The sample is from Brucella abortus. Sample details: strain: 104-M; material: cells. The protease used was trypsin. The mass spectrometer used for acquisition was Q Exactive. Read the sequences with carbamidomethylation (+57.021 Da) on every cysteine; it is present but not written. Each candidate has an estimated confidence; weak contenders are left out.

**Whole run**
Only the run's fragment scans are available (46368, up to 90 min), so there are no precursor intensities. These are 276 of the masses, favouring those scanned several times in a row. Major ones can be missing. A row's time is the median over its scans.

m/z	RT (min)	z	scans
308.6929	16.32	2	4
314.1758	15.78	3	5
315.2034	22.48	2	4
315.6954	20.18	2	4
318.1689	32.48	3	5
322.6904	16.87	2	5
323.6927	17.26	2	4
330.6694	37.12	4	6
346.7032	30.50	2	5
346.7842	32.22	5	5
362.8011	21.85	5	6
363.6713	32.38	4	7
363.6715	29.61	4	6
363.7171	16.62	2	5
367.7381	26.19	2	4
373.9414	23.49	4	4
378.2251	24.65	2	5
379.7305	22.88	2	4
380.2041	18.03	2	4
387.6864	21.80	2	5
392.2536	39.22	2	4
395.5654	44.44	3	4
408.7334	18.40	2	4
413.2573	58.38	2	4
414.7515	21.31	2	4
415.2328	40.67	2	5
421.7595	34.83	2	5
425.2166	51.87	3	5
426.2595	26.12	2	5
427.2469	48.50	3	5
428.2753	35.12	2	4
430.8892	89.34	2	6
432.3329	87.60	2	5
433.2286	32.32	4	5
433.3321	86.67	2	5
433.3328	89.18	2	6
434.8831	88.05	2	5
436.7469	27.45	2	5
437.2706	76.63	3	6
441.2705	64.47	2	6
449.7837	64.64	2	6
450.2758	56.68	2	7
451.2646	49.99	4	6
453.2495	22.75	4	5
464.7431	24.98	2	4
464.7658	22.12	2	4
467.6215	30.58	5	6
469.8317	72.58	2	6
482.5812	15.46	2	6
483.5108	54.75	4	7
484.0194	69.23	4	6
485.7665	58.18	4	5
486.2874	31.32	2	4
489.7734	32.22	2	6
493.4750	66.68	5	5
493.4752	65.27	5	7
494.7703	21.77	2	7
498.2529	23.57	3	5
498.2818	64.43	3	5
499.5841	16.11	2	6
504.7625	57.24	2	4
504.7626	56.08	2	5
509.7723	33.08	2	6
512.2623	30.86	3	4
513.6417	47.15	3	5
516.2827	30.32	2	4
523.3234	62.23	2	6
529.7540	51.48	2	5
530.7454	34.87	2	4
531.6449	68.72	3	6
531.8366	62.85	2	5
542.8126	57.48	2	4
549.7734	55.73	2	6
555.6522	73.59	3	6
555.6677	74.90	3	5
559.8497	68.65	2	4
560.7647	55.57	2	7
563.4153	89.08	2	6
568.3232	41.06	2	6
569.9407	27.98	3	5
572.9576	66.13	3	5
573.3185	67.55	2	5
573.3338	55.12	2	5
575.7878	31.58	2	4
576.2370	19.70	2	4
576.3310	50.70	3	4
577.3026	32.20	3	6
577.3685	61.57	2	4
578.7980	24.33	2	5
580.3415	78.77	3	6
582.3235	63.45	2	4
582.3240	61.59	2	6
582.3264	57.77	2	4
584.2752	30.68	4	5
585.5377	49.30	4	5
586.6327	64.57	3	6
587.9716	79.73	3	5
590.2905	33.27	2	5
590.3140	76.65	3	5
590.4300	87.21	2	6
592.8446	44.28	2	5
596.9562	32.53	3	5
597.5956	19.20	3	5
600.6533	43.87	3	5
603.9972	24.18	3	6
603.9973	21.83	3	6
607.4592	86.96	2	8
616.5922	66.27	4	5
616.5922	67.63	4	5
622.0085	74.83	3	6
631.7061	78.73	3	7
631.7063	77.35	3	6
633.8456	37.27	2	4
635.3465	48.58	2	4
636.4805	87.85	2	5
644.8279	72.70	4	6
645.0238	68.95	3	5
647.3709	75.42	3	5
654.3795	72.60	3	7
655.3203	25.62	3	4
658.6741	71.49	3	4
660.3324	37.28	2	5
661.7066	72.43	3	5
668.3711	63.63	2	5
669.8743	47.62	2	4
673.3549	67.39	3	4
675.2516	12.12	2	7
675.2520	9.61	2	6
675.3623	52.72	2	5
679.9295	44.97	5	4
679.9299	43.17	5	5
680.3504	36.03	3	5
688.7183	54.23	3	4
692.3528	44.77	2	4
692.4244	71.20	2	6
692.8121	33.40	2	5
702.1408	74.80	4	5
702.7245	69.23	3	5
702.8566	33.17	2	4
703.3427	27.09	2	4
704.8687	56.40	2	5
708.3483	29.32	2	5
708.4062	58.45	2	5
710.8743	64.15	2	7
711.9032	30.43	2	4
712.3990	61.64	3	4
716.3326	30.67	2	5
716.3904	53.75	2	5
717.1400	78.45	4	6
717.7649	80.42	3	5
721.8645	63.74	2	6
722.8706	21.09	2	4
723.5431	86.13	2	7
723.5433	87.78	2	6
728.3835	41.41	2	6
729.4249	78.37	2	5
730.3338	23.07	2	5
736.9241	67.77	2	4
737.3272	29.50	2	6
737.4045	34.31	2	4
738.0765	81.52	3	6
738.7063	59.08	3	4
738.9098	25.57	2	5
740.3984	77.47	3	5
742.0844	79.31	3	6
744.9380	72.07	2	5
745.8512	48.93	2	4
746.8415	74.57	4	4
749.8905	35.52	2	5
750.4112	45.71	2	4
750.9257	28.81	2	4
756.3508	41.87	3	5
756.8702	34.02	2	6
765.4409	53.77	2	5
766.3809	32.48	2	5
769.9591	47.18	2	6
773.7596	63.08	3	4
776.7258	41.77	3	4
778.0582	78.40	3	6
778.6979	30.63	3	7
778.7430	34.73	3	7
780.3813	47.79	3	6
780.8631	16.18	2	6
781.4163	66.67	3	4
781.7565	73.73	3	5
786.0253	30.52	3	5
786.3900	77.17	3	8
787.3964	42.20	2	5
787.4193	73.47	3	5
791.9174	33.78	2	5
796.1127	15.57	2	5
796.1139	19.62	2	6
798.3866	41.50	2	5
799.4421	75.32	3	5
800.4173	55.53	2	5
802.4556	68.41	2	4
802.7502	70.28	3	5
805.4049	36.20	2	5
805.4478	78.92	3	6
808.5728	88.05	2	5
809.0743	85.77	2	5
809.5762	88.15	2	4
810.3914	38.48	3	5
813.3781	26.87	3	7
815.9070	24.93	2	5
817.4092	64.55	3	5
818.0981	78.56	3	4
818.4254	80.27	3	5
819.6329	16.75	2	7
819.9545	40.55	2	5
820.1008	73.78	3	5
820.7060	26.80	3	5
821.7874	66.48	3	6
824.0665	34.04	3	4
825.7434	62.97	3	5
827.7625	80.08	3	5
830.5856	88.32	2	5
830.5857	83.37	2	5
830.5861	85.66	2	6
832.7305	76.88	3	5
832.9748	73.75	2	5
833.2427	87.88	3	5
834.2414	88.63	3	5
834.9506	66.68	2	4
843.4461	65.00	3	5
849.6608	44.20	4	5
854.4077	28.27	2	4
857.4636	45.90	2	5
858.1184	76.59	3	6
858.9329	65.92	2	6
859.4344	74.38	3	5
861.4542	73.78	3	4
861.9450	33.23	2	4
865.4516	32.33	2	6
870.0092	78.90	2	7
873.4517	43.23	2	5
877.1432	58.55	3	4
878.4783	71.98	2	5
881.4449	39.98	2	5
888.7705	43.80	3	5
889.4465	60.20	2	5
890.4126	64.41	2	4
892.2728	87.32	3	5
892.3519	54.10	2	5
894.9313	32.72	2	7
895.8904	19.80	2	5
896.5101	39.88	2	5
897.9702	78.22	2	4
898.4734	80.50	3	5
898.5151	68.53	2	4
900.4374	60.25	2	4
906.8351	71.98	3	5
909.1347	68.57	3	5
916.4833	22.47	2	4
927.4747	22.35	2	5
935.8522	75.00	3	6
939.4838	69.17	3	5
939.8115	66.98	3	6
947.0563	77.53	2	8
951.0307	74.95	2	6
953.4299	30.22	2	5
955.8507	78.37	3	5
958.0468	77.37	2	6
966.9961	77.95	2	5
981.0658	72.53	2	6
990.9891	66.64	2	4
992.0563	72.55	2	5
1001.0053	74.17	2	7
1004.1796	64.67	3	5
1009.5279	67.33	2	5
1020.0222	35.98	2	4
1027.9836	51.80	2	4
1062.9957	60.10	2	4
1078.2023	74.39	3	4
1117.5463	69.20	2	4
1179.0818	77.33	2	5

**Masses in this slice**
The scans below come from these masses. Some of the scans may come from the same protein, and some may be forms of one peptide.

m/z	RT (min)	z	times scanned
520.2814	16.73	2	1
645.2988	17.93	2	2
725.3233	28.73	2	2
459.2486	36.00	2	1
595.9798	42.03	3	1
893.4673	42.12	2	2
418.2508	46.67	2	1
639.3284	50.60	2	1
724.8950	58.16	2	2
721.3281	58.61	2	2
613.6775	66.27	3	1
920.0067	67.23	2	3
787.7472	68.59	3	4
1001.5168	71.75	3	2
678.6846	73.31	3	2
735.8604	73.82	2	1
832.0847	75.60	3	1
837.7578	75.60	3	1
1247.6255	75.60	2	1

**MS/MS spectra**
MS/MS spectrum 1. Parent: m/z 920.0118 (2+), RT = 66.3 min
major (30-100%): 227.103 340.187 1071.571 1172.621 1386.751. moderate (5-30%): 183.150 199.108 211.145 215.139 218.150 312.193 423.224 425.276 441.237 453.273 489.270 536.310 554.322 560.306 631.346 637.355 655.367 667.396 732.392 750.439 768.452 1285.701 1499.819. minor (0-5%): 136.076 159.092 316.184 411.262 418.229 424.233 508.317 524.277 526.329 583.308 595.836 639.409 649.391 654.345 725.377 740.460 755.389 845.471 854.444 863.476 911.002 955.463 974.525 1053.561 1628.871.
Matched peaks: 218.150 y2 | 418.229 y4 | 489.270 y5 | 560.306 y6 | 631.346 y7 | 732.392 y8 | 845.471 y9 | 974.525 y10 | 1071.571 y11 | 1172.621 y12 | 1285.701 y13 | 1386.751 y14 | 1499.819 y15 | 1628.871 y16 | 863.476 y17^2+ | 211.145 b2 | 340.187 b3 | 453.273 b4 | 554.322 b5 | 667.396 b6 | 768.452 b7 | 1053.561 y11-H2O | 536.310 b5-H2O | 649.391 b6-H2O | 750.439 b7-H2O | 183.150 a2 | 312.193 a3 | 425.276 a4 | 526.329 a5 | 639.409 a6 | 740.460 a7 | 911.002 p-H2O^2+ | 199.108 internal-TP | 215.139 internal-IT | 227.103 internal-PE | 441.237 internal-PEIT | 583.308 internal-PELTAA | 655.367 internal-PEITLT
Proposed peptide: LPEITLTPELTAAAAEAK - confident
From: Lysine--tRNA ligase (lysS, Q578R8)

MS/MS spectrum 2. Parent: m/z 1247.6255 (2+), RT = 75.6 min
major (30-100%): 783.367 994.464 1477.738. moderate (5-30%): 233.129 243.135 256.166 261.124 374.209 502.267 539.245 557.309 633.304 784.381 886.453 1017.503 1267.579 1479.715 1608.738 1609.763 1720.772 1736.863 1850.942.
Matched peaks: 539.245 y5 | 783.367 y7 | 994.464 y9 | 1267.579 y12 | 1477.738 y14 | 1736.863 y16 | 256.166 b3 | 886.453 b8 | 1017.503 b9 | 233.129 internal-PY-CO | 243.135 internal-LE | 261.124 internal-PY | 374.209 internal-PYL | 502.267 internal-PYLQ | 633.304 internal-PYLQM
Proposed peptide: AALEPYLQMPLSSVPNPFGGDYK - fairly confident
From: Lysine--tRNA ligase (lysS, Q578R8)

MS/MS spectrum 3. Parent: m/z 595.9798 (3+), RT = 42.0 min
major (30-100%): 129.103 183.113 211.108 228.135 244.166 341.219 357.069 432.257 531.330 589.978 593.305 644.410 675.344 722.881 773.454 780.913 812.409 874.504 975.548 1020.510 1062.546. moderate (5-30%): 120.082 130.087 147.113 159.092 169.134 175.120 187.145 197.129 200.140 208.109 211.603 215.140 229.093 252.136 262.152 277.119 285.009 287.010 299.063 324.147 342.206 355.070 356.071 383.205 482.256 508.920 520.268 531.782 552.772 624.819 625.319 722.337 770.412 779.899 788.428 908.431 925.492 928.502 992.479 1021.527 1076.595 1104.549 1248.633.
Matched peaks: 147.113 y1 | 244.166 y2 | 341.219 y3 | 675.344 y6 | 812.409 y7 | 925.492 y8 | 1062.546 y9 | 531.782 y9^2+ | 1248.633 y10 | 624.819 y10^2+ | 722.881 y12^2+ | 482.256 y12^3+ | 779.899 y13^2+ | 520.268 y13^3+ | 228.135 b2 | 129.103 y1-H2O | 130.087 y1-NH3 | 211.108 b2-NH3 | 200.140 a2 | 589.978 p-H2O^3+ | 770.412 internal-PVWHIH | 159.092 immonium W | 625.319 y10^2+ 13C
Proposed peptide: LNNPVWHIHYGNPPK - confident
From: Lysine--tRNA ligase (lysS, Q578R8)

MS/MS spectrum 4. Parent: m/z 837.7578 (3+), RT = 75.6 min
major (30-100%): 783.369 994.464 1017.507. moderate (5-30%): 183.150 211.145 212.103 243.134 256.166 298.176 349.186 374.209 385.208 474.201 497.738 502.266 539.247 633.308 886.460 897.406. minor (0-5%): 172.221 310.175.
Matched peaks: 310.175 y2 | 539.247 y5 | 783.369 y7 | 897.406 y8 | 994.464 y9 | 497.738 y9^2+ | 256.166 b3 | 385.208 b4 | 886.460 b8 | 183.150 internal-PL-CO | 211.145 internal-PL | 212.103 internal-PN | 243.134 internal-LE | 298.176 internal-PLS | 374.209 internal-PYL | 474.201 internal-PFGGD | 502.266 internal-PYLQ
Proposed peptide: AALEPYLQM(ox)PLSSVPNPFGGDYK via the M+1 peak - leaning; alternatively AALEPYLQMP(ox)LSSVPNPFGGDYK via the M+1 peak - doubtful
These differ only in where the modification sits.
From: Lysine--tRNA ligase (lysS, Q578R8)

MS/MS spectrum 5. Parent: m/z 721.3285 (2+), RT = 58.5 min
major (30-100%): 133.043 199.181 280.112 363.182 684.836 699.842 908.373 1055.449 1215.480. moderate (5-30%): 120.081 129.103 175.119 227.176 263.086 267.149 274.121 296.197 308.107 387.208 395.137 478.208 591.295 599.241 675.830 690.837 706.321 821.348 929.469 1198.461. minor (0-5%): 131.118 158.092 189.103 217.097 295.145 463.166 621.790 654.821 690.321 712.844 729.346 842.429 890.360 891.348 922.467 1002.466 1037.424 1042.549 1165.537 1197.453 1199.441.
Matched peaks: 175.119 y1 | 363.182 y3 | 478.208 y4 | 591.295 y5 | 706.321 y6 | 821.348 y7 | 908.373 y8 | 1055.449 y9 | 1215.480 y10 | 227.176 b2 | 387.208 b3 | 158.092 y1-NH3 | 891.348 y8-NH3 | 1198.461 y10-NH3 | 599.241 y10-H2O^2+ | 199.181 a2 | 274.121 internal-IC | 280.112 internal-CF-CO | 308.107 internal-CF | 395.137 internal-CFS | 120.081 immonium F | 133.043 immonium C(cam)
Proposed peptide: LICFSDDLDGMR - confident
From: Lysine--tRNA ligase (lysS, Q578R8)

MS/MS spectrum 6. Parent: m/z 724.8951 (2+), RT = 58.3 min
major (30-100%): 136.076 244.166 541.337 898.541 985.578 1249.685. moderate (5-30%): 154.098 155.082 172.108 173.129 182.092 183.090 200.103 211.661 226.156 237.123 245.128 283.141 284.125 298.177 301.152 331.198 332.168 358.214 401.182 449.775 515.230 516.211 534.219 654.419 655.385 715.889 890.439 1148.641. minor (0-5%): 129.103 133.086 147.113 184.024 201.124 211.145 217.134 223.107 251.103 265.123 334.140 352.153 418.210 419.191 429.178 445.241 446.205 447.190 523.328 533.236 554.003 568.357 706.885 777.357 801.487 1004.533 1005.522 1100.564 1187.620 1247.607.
Matched peaks: 147.113 y1 | 244.166 y2 | 331.198 y3 | 541.337 y5 | 654.419 y6 | 801.487 y7 | 898.541 y8 | 449.775 y8^2+ | 985.578 y9 | 1148.641 y10 | 1249.685 y11 | 200.103 b2 | 301.152 b3 | 129.103 y1-H2O | 226.156 y2-H2O | 523.328 y5-H2O | 182.092 b2-H2O | 283.141 b3-H2O | 284.125 b3-NH3 | 446.205 b4-H2O | 447.190 b4-NH3 | 533.236 b5-H2O | 534.219 b5-NH3 | 777.357 b7-H2O | 890.439 b8-H2O | 1187.620 b11-H2O | 172.108 a2 | 715.889 p-H2O^2+ | 173.129 internal-IS-CO | 201.124 internal-IS | 211.145 internal-LP | 217.134 internal-PF-CO | 223.107 internal-YS-CO | 245.128 internal-PF | 251.103 internal-YS | 298.177 internal-PIS | 334.140 internal-TYS-H2O | 352.153 internal-TYS | 358.214 internal-PFL | 655.385 internal-PFLPIS | 136.076 immonium Y
Proposed peptide: QATYSPFLPISPK - confident
From: Lysine--tRNA ligase (lysS, Q578R8)

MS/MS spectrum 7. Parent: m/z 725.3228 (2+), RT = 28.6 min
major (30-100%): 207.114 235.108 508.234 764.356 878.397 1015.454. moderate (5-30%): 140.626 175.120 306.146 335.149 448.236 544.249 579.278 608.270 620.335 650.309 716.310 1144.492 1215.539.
Matched peaks: 175.120 y1 | 335.149 y2 | 448.236 y3 | 579.278 y4 | 650.309 y5 | 764.356 y6 | 878.397 y7 | 1015.454 y8 | 508.234 y8^2+ | 1144.492 y9 | 1215.539 y10 | 608.270 y10^2+ | 235.108 b2 | 306.146 b3 | 207.114 a2 | 716.310 p-H2O^2+
Proposed peptide: SFAEHNNAMLCR - confident
From: Lysine--tRNA ligase (lysS, Q578R8)

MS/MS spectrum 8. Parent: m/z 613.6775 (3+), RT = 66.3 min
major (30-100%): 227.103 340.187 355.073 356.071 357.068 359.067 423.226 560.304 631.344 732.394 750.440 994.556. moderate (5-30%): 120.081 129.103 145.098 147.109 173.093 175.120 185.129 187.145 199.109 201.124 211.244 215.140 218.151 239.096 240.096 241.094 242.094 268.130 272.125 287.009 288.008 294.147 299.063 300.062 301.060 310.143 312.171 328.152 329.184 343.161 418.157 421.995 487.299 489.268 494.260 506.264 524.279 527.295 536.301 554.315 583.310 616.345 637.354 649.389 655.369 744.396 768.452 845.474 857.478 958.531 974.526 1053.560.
The same neutral mass as scan 1, in a different charge state and at about the same time. The peaks in common include that scan's b7, y2, y5, y6, y7, y8, y9 and y10.
Matched peaks: 218.151 y2 | 489.268 y5 | 560.304 y6 | 631.344 y7 | 732.394 y8 | 845.474 y9 | 974.526 y10 | 340.187 b3 | 554.315 b5 | 768.452 b7 | 994.556 b9 | 129.103 y1-H2O | 201.124 y2-NH3 | 329.184 y3-H2O | 1053.560 y11-H2O | 649.389 b6-H2O | 750.440 b7-H2O | 272.125 internal-AAE | 310.143 internal-TPE-H2O | 328.152 internal-TPE | 343.161 internal-AAAE | 583.310 internal-PELTAA | 655.369 internal-PEITLT
Proposed peptide: LPEITLTPELTAAAAEAK - confident
From: Lysine--tRNA ligase (lysS, Q578R8)

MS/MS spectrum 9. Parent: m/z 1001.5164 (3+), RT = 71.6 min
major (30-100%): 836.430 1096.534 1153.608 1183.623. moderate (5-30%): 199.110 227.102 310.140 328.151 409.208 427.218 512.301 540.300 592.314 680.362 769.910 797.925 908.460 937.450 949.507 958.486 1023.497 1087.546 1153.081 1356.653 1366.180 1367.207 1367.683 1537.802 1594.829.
Matched peaks: 836.430 y8 | 949.507 y9 | 1183.623 y11 | 592.314 y11^2+ | 1537.802 y15 | 1594.829 y16 | 797.925 y16^2+ | 958.486 y19^2+ | 1096.534 y21^2+ | 1153.081 y22^2+ | 1366.180 y26^2+ | 1087.546 b10 | 680.362 b7-H2O | 227.102 internal-PE | 310.140 internal-PET-H2O | 328.151 internal-PET | 427.218 internal-PETV | 540.300 internal-PETVI
Proposed peptide: TGLPETVIFETGYGPSGLPHIGTFGEVAR - fairly confident
From: Lysine--tRNA ligase (lysS, Q578R8)

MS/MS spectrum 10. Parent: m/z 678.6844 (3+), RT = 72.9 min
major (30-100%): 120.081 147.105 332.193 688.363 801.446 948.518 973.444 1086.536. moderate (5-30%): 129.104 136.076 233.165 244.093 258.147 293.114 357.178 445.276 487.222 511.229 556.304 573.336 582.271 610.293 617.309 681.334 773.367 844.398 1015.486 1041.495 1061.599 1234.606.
Matched peaks: 332.193 y3 | 445.276 y4 | 573.336 y5 | 688.363 y6 | 801.446 y7 | 948.518 y8 | 1061.599 y9 | 582.271 b5 | 681.334 b6 | 844.398 b7 | 973.444 b8 | 487.222 b8^2+ | 1086.536 b9 | 617.309 b10^2+ | 129.104 y1-H2O | 258.147 y2-NH3 | 556.304 y5-NH3 | 244.093 internal-DQ | 293.114 internal-YE | 357.178 internal-LDQ | 511.229 internal-PEHF | 773.367 internal-PEHFVY | 120.081 immonium F | 136.076 immonium Y
Proposed peptide: APEHFVYELFLDQLGQK - confident
From: Lysine--tRNA ligase (lysS, Q578R8)

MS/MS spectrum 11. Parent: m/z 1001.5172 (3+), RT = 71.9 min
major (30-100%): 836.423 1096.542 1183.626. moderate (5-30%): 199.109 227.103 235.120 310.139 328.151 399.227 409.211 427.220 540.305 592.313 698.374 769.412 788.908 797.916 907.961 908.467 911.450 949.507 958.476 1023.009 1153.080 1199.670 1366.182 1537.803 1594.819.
The same precursor as scan 9 and at about the same time. Shared peaks include scan 9's y11^2+, y15, y16, y16^2+, y19^2+, y21^2+, y22^2+ and y26^2+.
Matched peaks: 836.423 y8 | 949.507 y9 | 1183.626 y11 | 592.313 y11^2+ | 1537.803 y15 | 769.412 y15^2+ | 1594.819 y16 | 797.916 y16^2+ | 907.961 y18^2+ | 958.476 y19^2+ | 1023.009 y20^2+ | 1096.542 y21^2+ | 1153.080 y22^2+ | 1366.182 y26^2+ | 698.374 b7 | 788.908 y16-H2O^2+ | 199.109 internal-PE-CO | 227.103 internal-PE | 235.120 internal-PH | 310.139 internal-PET-H2O | 328.151 internal-PET | 427.220 internal-PETV | 540.305 internal-PETVI
Proposed peptide: TGLPETVIFETGYGPSGLPHIGTFGEVAR - fairly confident
From: Lysine--tRNA ligase (lysS, Q578R8)

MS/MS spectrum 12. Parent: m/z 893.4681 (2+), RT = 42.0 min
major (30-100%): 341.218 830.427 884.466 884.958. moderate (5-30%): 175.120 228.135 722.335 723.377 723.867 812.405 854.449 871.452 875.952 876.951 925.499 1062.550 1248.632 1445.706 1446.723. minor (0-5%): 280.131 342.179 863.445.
Same neutral mass as scan 3, in a different charge state and at about the same time. Recurring here: scan 3's b2, y3, y7, y8, y9 and y10.
Matched peaks: 341.218 y3 | 812.405 y7 | 925.499 y8 | 1062.550 y9 | 1248.632 y10 | 228.135 b2 | 342.179 b3 | 1445.706 b12 | 884.466 p-H2O^2+ | 884.958 p-NH3^2+
Proposed peptide: LNNPVWHIHYGNPPK - confident
From: Lysine--tRNA ligase (lysS, Q578R8)

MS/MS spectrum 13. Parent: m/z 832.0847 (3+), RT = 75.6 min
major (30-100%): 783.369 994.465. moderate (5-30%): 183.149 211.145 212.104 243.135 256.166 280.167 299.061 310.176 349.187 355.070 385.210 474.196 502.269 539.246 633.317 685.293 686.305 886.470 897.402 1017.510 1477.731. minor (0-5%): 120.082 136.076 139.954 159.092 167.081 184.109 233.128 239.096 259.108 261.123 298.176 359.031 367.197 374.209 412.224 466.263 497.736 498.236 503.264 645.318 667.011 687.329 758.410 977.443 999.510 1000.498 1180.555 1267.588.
Same neutral mass as scan 2, at another charge and at about the same time. Shared peaks include that scan's b3, b8, b9, y5, y7, y9, y12 and y14.
Matched peaks: 310.176 y2 | 539.246 y5 | 783.369 y7 | 897.402 y8 | 994.465 y9 | 497.736 y9^2+ | 1180.555 y11 | 1267.588 y12 | 1477.731 y14 | 256.166 b3 | 385.210 b4 | 645.318 b6 | 758.410 b7 | 886.470 b8 | 1017.510 b9 | 261.123 y5-H2O^2+ | 977.443 y9-NH3 | 367.197 b4-H2O | 183.149 internal-PL-CO | 184.109 internal-PN-CO | 211.145 internal-PL | 212.104 internal-PN | 243.135 internal-LE | 280.167 internal-PLS-H2O | 298.176 internal-PLS | 374.209 internal-PYL | 474.196 internal-PFGGD | 502.269 internal-PYLQ | 120.082 immonium F | 136.076 immonium Y
Proposed peptide: AALEPYLQMPLSSVPNPFGGDYK - confident
From: Lysine--tRNA ligase (lysS, Q578R8)

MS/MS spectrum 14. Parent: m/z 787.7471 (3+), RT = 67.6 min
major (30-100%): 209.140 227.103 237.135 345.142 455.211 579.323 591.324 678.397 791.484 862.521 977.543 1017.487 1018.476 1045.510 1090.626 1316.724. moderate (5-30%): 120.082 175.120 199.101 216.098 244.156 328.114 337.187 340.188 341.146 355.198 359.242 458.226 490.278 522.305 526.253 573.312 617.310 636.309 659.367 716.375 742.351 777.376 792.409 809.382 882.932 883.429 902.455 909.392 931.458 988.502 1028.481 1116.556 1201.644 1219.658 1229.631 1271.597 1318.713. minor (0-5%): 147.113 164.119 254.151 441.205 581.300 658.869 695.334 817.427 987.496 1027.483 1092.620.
Matched peaks: 175.120 y1 | 359.242 y3 | 522.305 y4 | 579.323 y5 | 678.397 y6 | 791.484 y7 | 862.521 y8 | 977.543 y9 | 1090.626 y10 | 1219.658 y11 | 1316.724 y12 | 658.869 y12^2+ | 237.135 b2 | 490.278 b5 | 591.324 b6 | 817.427 b8 | 931.458 b9 | 1045.510 b10 | 1271.597 b12 | 636.309 b12^2+ | 1201.644 y11-H2O | 573.312 b6-H2O | 1027.483 b10-H2O | 1028.481 b10-NH3 | 777.376 b15-NH3^2+ | 882.932 b17-H2O^2+ | 883.429 b17-NH3^2+ | 209.140 a2 | 227.103 internal-PE | 254.151 internal-VPG | 340.188 internal-PEL | 341.146 internal-PEN | 355.198 internal-PGVT | 526.253 internal-PELDA | 659.367 y12^2+ 13C
Proposed peptide: HVPGVTPENNPELDALVGYAIR - confident
From: Lysine--tRNA ligase (lysS, Q578R8)

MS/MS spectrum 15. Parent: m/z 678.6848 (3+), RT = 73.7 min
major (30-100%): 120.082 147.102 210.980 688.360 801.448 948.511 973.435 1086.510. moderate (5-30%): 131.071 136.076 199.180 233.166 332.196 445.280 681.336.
The same precursor as scan 10. Shared peaks include that scan's b6, b8, y3, y4, y6, y7 and y8.
Matched peaks: 332.196 y3 | 445.280 y4 | 688.360 y6 | 801.448 y7 | 948.511 y8 | 681.336 b6 | 973.435 b8 | 1086.510 b9 | 120.082 immonium F | 136.076 immonium Y
Proposed peptide: APEHFVYELFLDQLGQK - fairly confident
From: Lysine--tRNA ligase (lysS, Q578R8)

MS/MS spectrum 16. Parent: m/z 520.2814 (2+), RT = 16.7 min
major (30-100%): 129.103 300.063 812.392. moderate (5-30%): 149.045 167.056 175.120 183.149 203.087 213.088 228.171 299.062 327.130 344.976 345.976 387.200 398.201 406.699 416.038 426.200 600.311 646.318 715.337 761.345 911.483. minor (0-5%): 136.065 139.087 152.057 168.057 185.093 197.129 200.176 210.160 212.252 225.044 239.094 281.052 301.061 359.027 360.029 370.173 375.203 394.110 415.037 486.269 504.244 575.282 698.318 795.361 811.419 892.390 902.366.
Matched peaks: 175.120 y1 | 387.200 y3 | 486.269 y4 | 600.311 y5 | 715.337 y6 | 812.392 y7 | 406.699 y7^2+ | 228.171 b2 | 370.173 y3-NH3 | 698.318 y6-NH3 | 795.361 y7-NH3 | 210.160 b2-H2O | 200.176 a2 | 185.093 internal-PD-CO | 197.129 internal-VP | 213.088 internal-PD | 327.130 internal-PDN | 426.200 internal-VPDN
Proposed peptide: KVPDNVPDR - confident
From: Lysine--tRNA ligase (lysS, Q578R8)

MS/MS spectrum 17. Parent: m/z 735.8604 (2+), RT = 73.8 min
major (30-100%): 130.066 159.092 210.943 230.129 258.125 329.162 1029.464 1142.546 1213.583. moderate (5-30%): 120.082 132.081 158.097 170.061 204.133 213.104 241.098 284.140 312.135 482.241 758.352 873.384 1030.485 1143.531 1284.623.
Matched peaks: 204.133 y2 | 482.241 y4 | 758.352 y6 | 873.384 y7 | 1029.464 y9 | 1142.546 y10 | 1213.583 y11 | 1284.623 y12 | 258.125 b2 | 329.162 b3 | 230.129 a2 | 120.082 immonium F | 159.092 immonium W
Proposed peptide: WAALGVDFEMFGK - confident
From: Lysine--tRNA ligase (lysS, Q578R8)

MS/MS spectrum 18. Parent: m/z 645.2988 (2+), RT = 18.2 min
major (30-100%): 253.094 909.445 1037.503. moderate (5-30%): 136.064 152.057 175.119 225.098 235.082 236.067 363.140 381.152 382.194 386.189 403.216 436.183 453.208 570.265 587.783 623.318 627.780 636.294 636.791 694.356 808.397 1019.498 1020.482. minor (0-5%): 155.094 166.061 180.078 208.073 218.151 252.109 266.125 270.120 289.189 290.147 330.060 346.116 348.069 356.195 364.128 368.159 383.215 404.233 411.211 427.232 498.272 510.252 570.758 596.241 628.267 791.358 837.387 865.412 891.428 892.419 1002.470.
Matched peaks: 175.119 y1 | 290.147 y2 | 453.208 y3 | 623.318 y5 | 694.356 y6 | 808.397 y7 | 909.445 y8 | 1037.503 y9 | 587.783 y10^2+ | 253.094 b2 | 381.152 b3 | 596.241 b5 | 837.387 b8 | 436.183 y3-NH3 | 891.428 y8-H2O | 892.419 y8-NH3 | 1019.498 y9-H2O | 1020.482 y9-NH3 | 510.252 y9-H2O^2+ | 235.082 b2-H2O | 363.140 b3-H2O | 364.128 b3-NH3 | 225.098 a2 | 636.294 p-H2O^2+ | 636.791 p-NH3^2+ | 266.125 internal-HQ | 356.195 internal-NAGI
Proposed peptide: DHQTNAGIYDR - confident
From: Lysine--tRNA ligase (lysS, Q578R8)

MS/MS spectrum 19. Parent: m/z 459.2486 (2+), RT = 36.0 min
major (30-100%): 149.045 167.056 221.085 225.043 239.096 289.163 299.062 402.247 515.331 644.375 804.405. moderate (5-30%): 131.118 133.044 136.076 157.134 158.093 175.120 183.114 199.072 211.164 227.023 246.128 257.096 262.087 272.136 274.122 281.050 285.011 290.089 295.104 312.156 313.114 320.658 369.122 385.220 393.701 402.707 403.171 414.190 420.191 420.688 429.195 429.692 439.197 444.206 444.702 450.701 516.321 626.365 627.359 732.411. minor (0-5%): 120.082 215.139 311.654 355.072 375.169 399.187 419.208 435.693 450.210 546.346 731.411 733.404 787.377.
Matched peaks: 175.120 y1 | 289.163 y3 | 402.247 y4 | 515.331 y5 | 644.375 y6 | 804.405 y7 | 402.707 y7^2+ | 274.122 b2 | 158.093 y1-NH3 | 272.136 y3-NH3 | 385.220 y4-NH3 | 626.365 y6-H2O | 787.377 y7-NH3 | 393.701 y7-H2O^2+ | 246.128 a2 | 375.169 a3 | 133.044 immonium C(cam)
Proposed peptide: ICEILGGR - confident
From: Lysine--tRNA ligase (lysS, Q578R8)

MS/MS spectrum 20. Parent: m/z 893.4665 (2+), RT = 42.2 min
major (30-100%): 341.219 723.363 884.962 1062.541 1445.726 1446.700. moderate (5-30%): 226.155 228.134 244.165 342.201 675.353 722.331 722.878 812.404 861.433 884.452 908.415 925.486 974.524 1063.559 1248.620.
The same neutral mass as scan 3, at another charge and at about the same time. Shared peaks include that scan's y2, y3, y6, y7, y8, y9, y10 and y12^2+.
Matched peaks: 244.165 y2 | 341.219 y3 | 675.353 y6 | 812.404 y7 | 925.486 y8 | 1062.541 y9 | 1248.620 y10 | 722.878 y12^2+ | 228.134 b2 | 861.433 b7 | 974.524 b8 | 1445.726 b12 | 723.363 b12^2+ | 226.155 y2-H2O | 884.452 p-H2O^2+ | 884.962 p-NH3^2+
Proposed peptide: LNNPVWHIHYGNPPK - confident
From: Lysine--tRNA ligase (lysS, Q578R8)

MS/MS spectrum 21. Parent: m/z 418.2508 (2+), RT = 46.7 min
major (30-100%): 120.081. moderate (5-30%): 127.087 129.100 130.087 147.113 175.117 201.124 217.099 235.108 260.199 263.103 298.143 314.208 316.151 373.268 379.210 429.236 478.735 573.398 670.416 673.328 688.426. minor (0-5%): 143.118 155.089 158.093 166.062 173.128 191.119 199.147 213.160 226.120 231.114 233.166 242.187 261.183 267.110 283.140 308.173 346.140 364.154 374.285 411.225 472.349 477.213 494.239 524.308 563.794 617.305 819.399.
Matched peaks: 147.113 y1 | 260.199 y2 | 472.349 y4 | 573.398 y5 | 688.426 y6 | 263.103 b2 | 364.154 b3 | 130.087 y1-NH3 | 242.187 y2-H2O | 670.416 y6-H2O | 346.140 b3-H2O | 235.108 a2 | 173.128 internal-TV-CO | 201.124 internal-TV | 213.160 internal-VL | 298.143 internal-DTV-H2O | 314.208 internal-TVL | 316.151 internal-DTV | 429.236 internal-DTVL | 120.081 immonium F
Proposed peptide: FDTVLLK - confident
From: Lysine--tRNA ligase (lysS, Q578R8)

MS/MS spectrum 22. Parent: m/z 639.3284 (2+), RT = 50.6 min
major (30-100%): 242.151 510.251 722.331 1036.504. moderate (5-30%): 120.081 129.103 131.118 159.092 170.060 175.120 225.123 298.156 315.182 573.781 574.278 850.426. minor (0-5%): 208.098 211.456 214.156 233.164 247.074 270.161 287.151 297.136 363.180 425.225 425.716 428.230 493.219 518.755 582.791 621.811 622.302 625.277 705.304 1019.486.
Matched peaks: 175.120 y1 | 363.180 y3 | 510.251 y4 | 625.277 y5 | 722.331 y6 | 850.426 y7 | 425.716 y7^2+ | 1036.504 y8 | 518.755 y8^2+ | 582.791 y9^2+ | 242.151 b2 | 428.230 b3 | 493.219 y4-NH3 | 705.304 y6-NH3 | 1019.486 y8-NH3 | 573.781 y9-H2O^2+ | 225.123 b2-NH3 | 214.156 a2 | 315.182 internal-WK | 120.081 immonium F | 159.092 immonium W | 574.278 y9-H2O^2+ 13C
Proposed peptide: LQWKPDFGMR - confident
From: Lysine--tRNA ligase (lysS, Q578R8)

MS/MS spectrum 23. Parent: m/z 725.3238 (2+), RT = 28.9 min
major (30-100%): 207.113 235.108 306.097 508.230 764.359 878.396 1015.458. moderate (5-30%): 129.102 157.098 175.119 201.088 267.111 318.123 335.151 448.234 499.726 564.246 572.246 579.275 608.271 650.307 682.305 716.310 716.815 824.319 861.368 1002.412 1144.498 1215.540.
Same precursor as scan 7 and at about the same time. The peaks in common include that scan's y5, y6, y7, y8, y8^2+, y9, y10 and y10^2+.
Matched peaks: 175.119 y1 | 335.151 y2 | 448.234 y3 | 579.275 y4 | 650.307 y5 | 764.359 y6 | 878.396 y7 | 1015.458 y8 | 508.230 y8^2+ | 1144.498 y9 | 1215.540 y10 | 608.271 y10^2+ | 235.108 b2 | 572.246 b5 | 1002.412 b9 | 318.123 y2-NH3 | 861.368 y7-NH3 | 499.726 y8-NH3^2+ | 564.246 y9-NH3^2+ | 207.113 a2 | 716.310 p-H2O^2+ | 716.815 p-NH3^2+ | 201.088 internal-AE | 267.111 internal-EH
Proposed peptide: SFAEHNNAMLCR - confident
From: Lysine--tRNA ligase (lysS, Q578R8)

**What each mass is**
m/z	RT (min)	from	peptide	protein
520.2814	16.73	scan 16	KVPDNVPDR	lysS
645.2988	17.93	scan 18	DHQTNAGIYDR	lysS
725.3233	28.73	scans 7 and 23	SFAEHNNAMLCR	lysS
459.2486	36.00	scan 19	ICEILGGR	lysS
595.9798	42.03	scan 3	LNNPVWHIHYGNPPK	lysS
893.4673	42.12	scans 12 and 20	LNNPVWHIHYGNPPK	lysS
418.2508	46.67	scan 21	FDTVLLK	lysS
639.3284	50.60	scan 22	LQWKPDFGMR	lysS
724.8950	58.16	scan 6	QATYSPFLPISPK	lysS
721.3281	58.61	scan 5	LICFSDDLDGMR	lysS
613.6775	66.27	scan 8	LPEITLTPELTAAAAEAK	lysS
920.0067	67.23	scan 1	LPEITLTPELTAAAAEAK	lysS
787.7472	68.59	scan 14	HVPGVTPENNPELDALVGYAIR	lysS
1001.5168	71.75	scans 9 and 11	TGLPETVIFETGYGPSGLPHIGTFGEVAR	lysS
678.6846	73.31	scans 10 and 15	APEHFVYELFLDQLGQK	lysS
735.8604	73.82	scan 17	WAALGVDFEMFGK	lysS
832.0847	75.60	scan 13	AALEPYLQMPLSSVPNPFGGDYK	lysS
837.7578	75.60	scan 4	AALEPYLQM(ox)PLSSVPNPFGGDYK via the M+1 peak (site uncertain)	lysS
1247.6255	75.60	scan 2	AALEPYLQMPLSSVPNPFGGDYK	lysS

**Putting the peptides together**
- Scans 1, 2, 3, 4, 5, 6, 7, 8, 9, 10, 11, 12, 13, 14, 15, 16, 17, 18, 19, 20, 21, 22 and 23: 15 peptides of Lysine--tRNA ligase (lysS, Q578R8). These scans cover residues 6-23, 40-68, 88-143, 166-172, 193-205, 245-303, 368-382 and 414-435 of its 551 residues.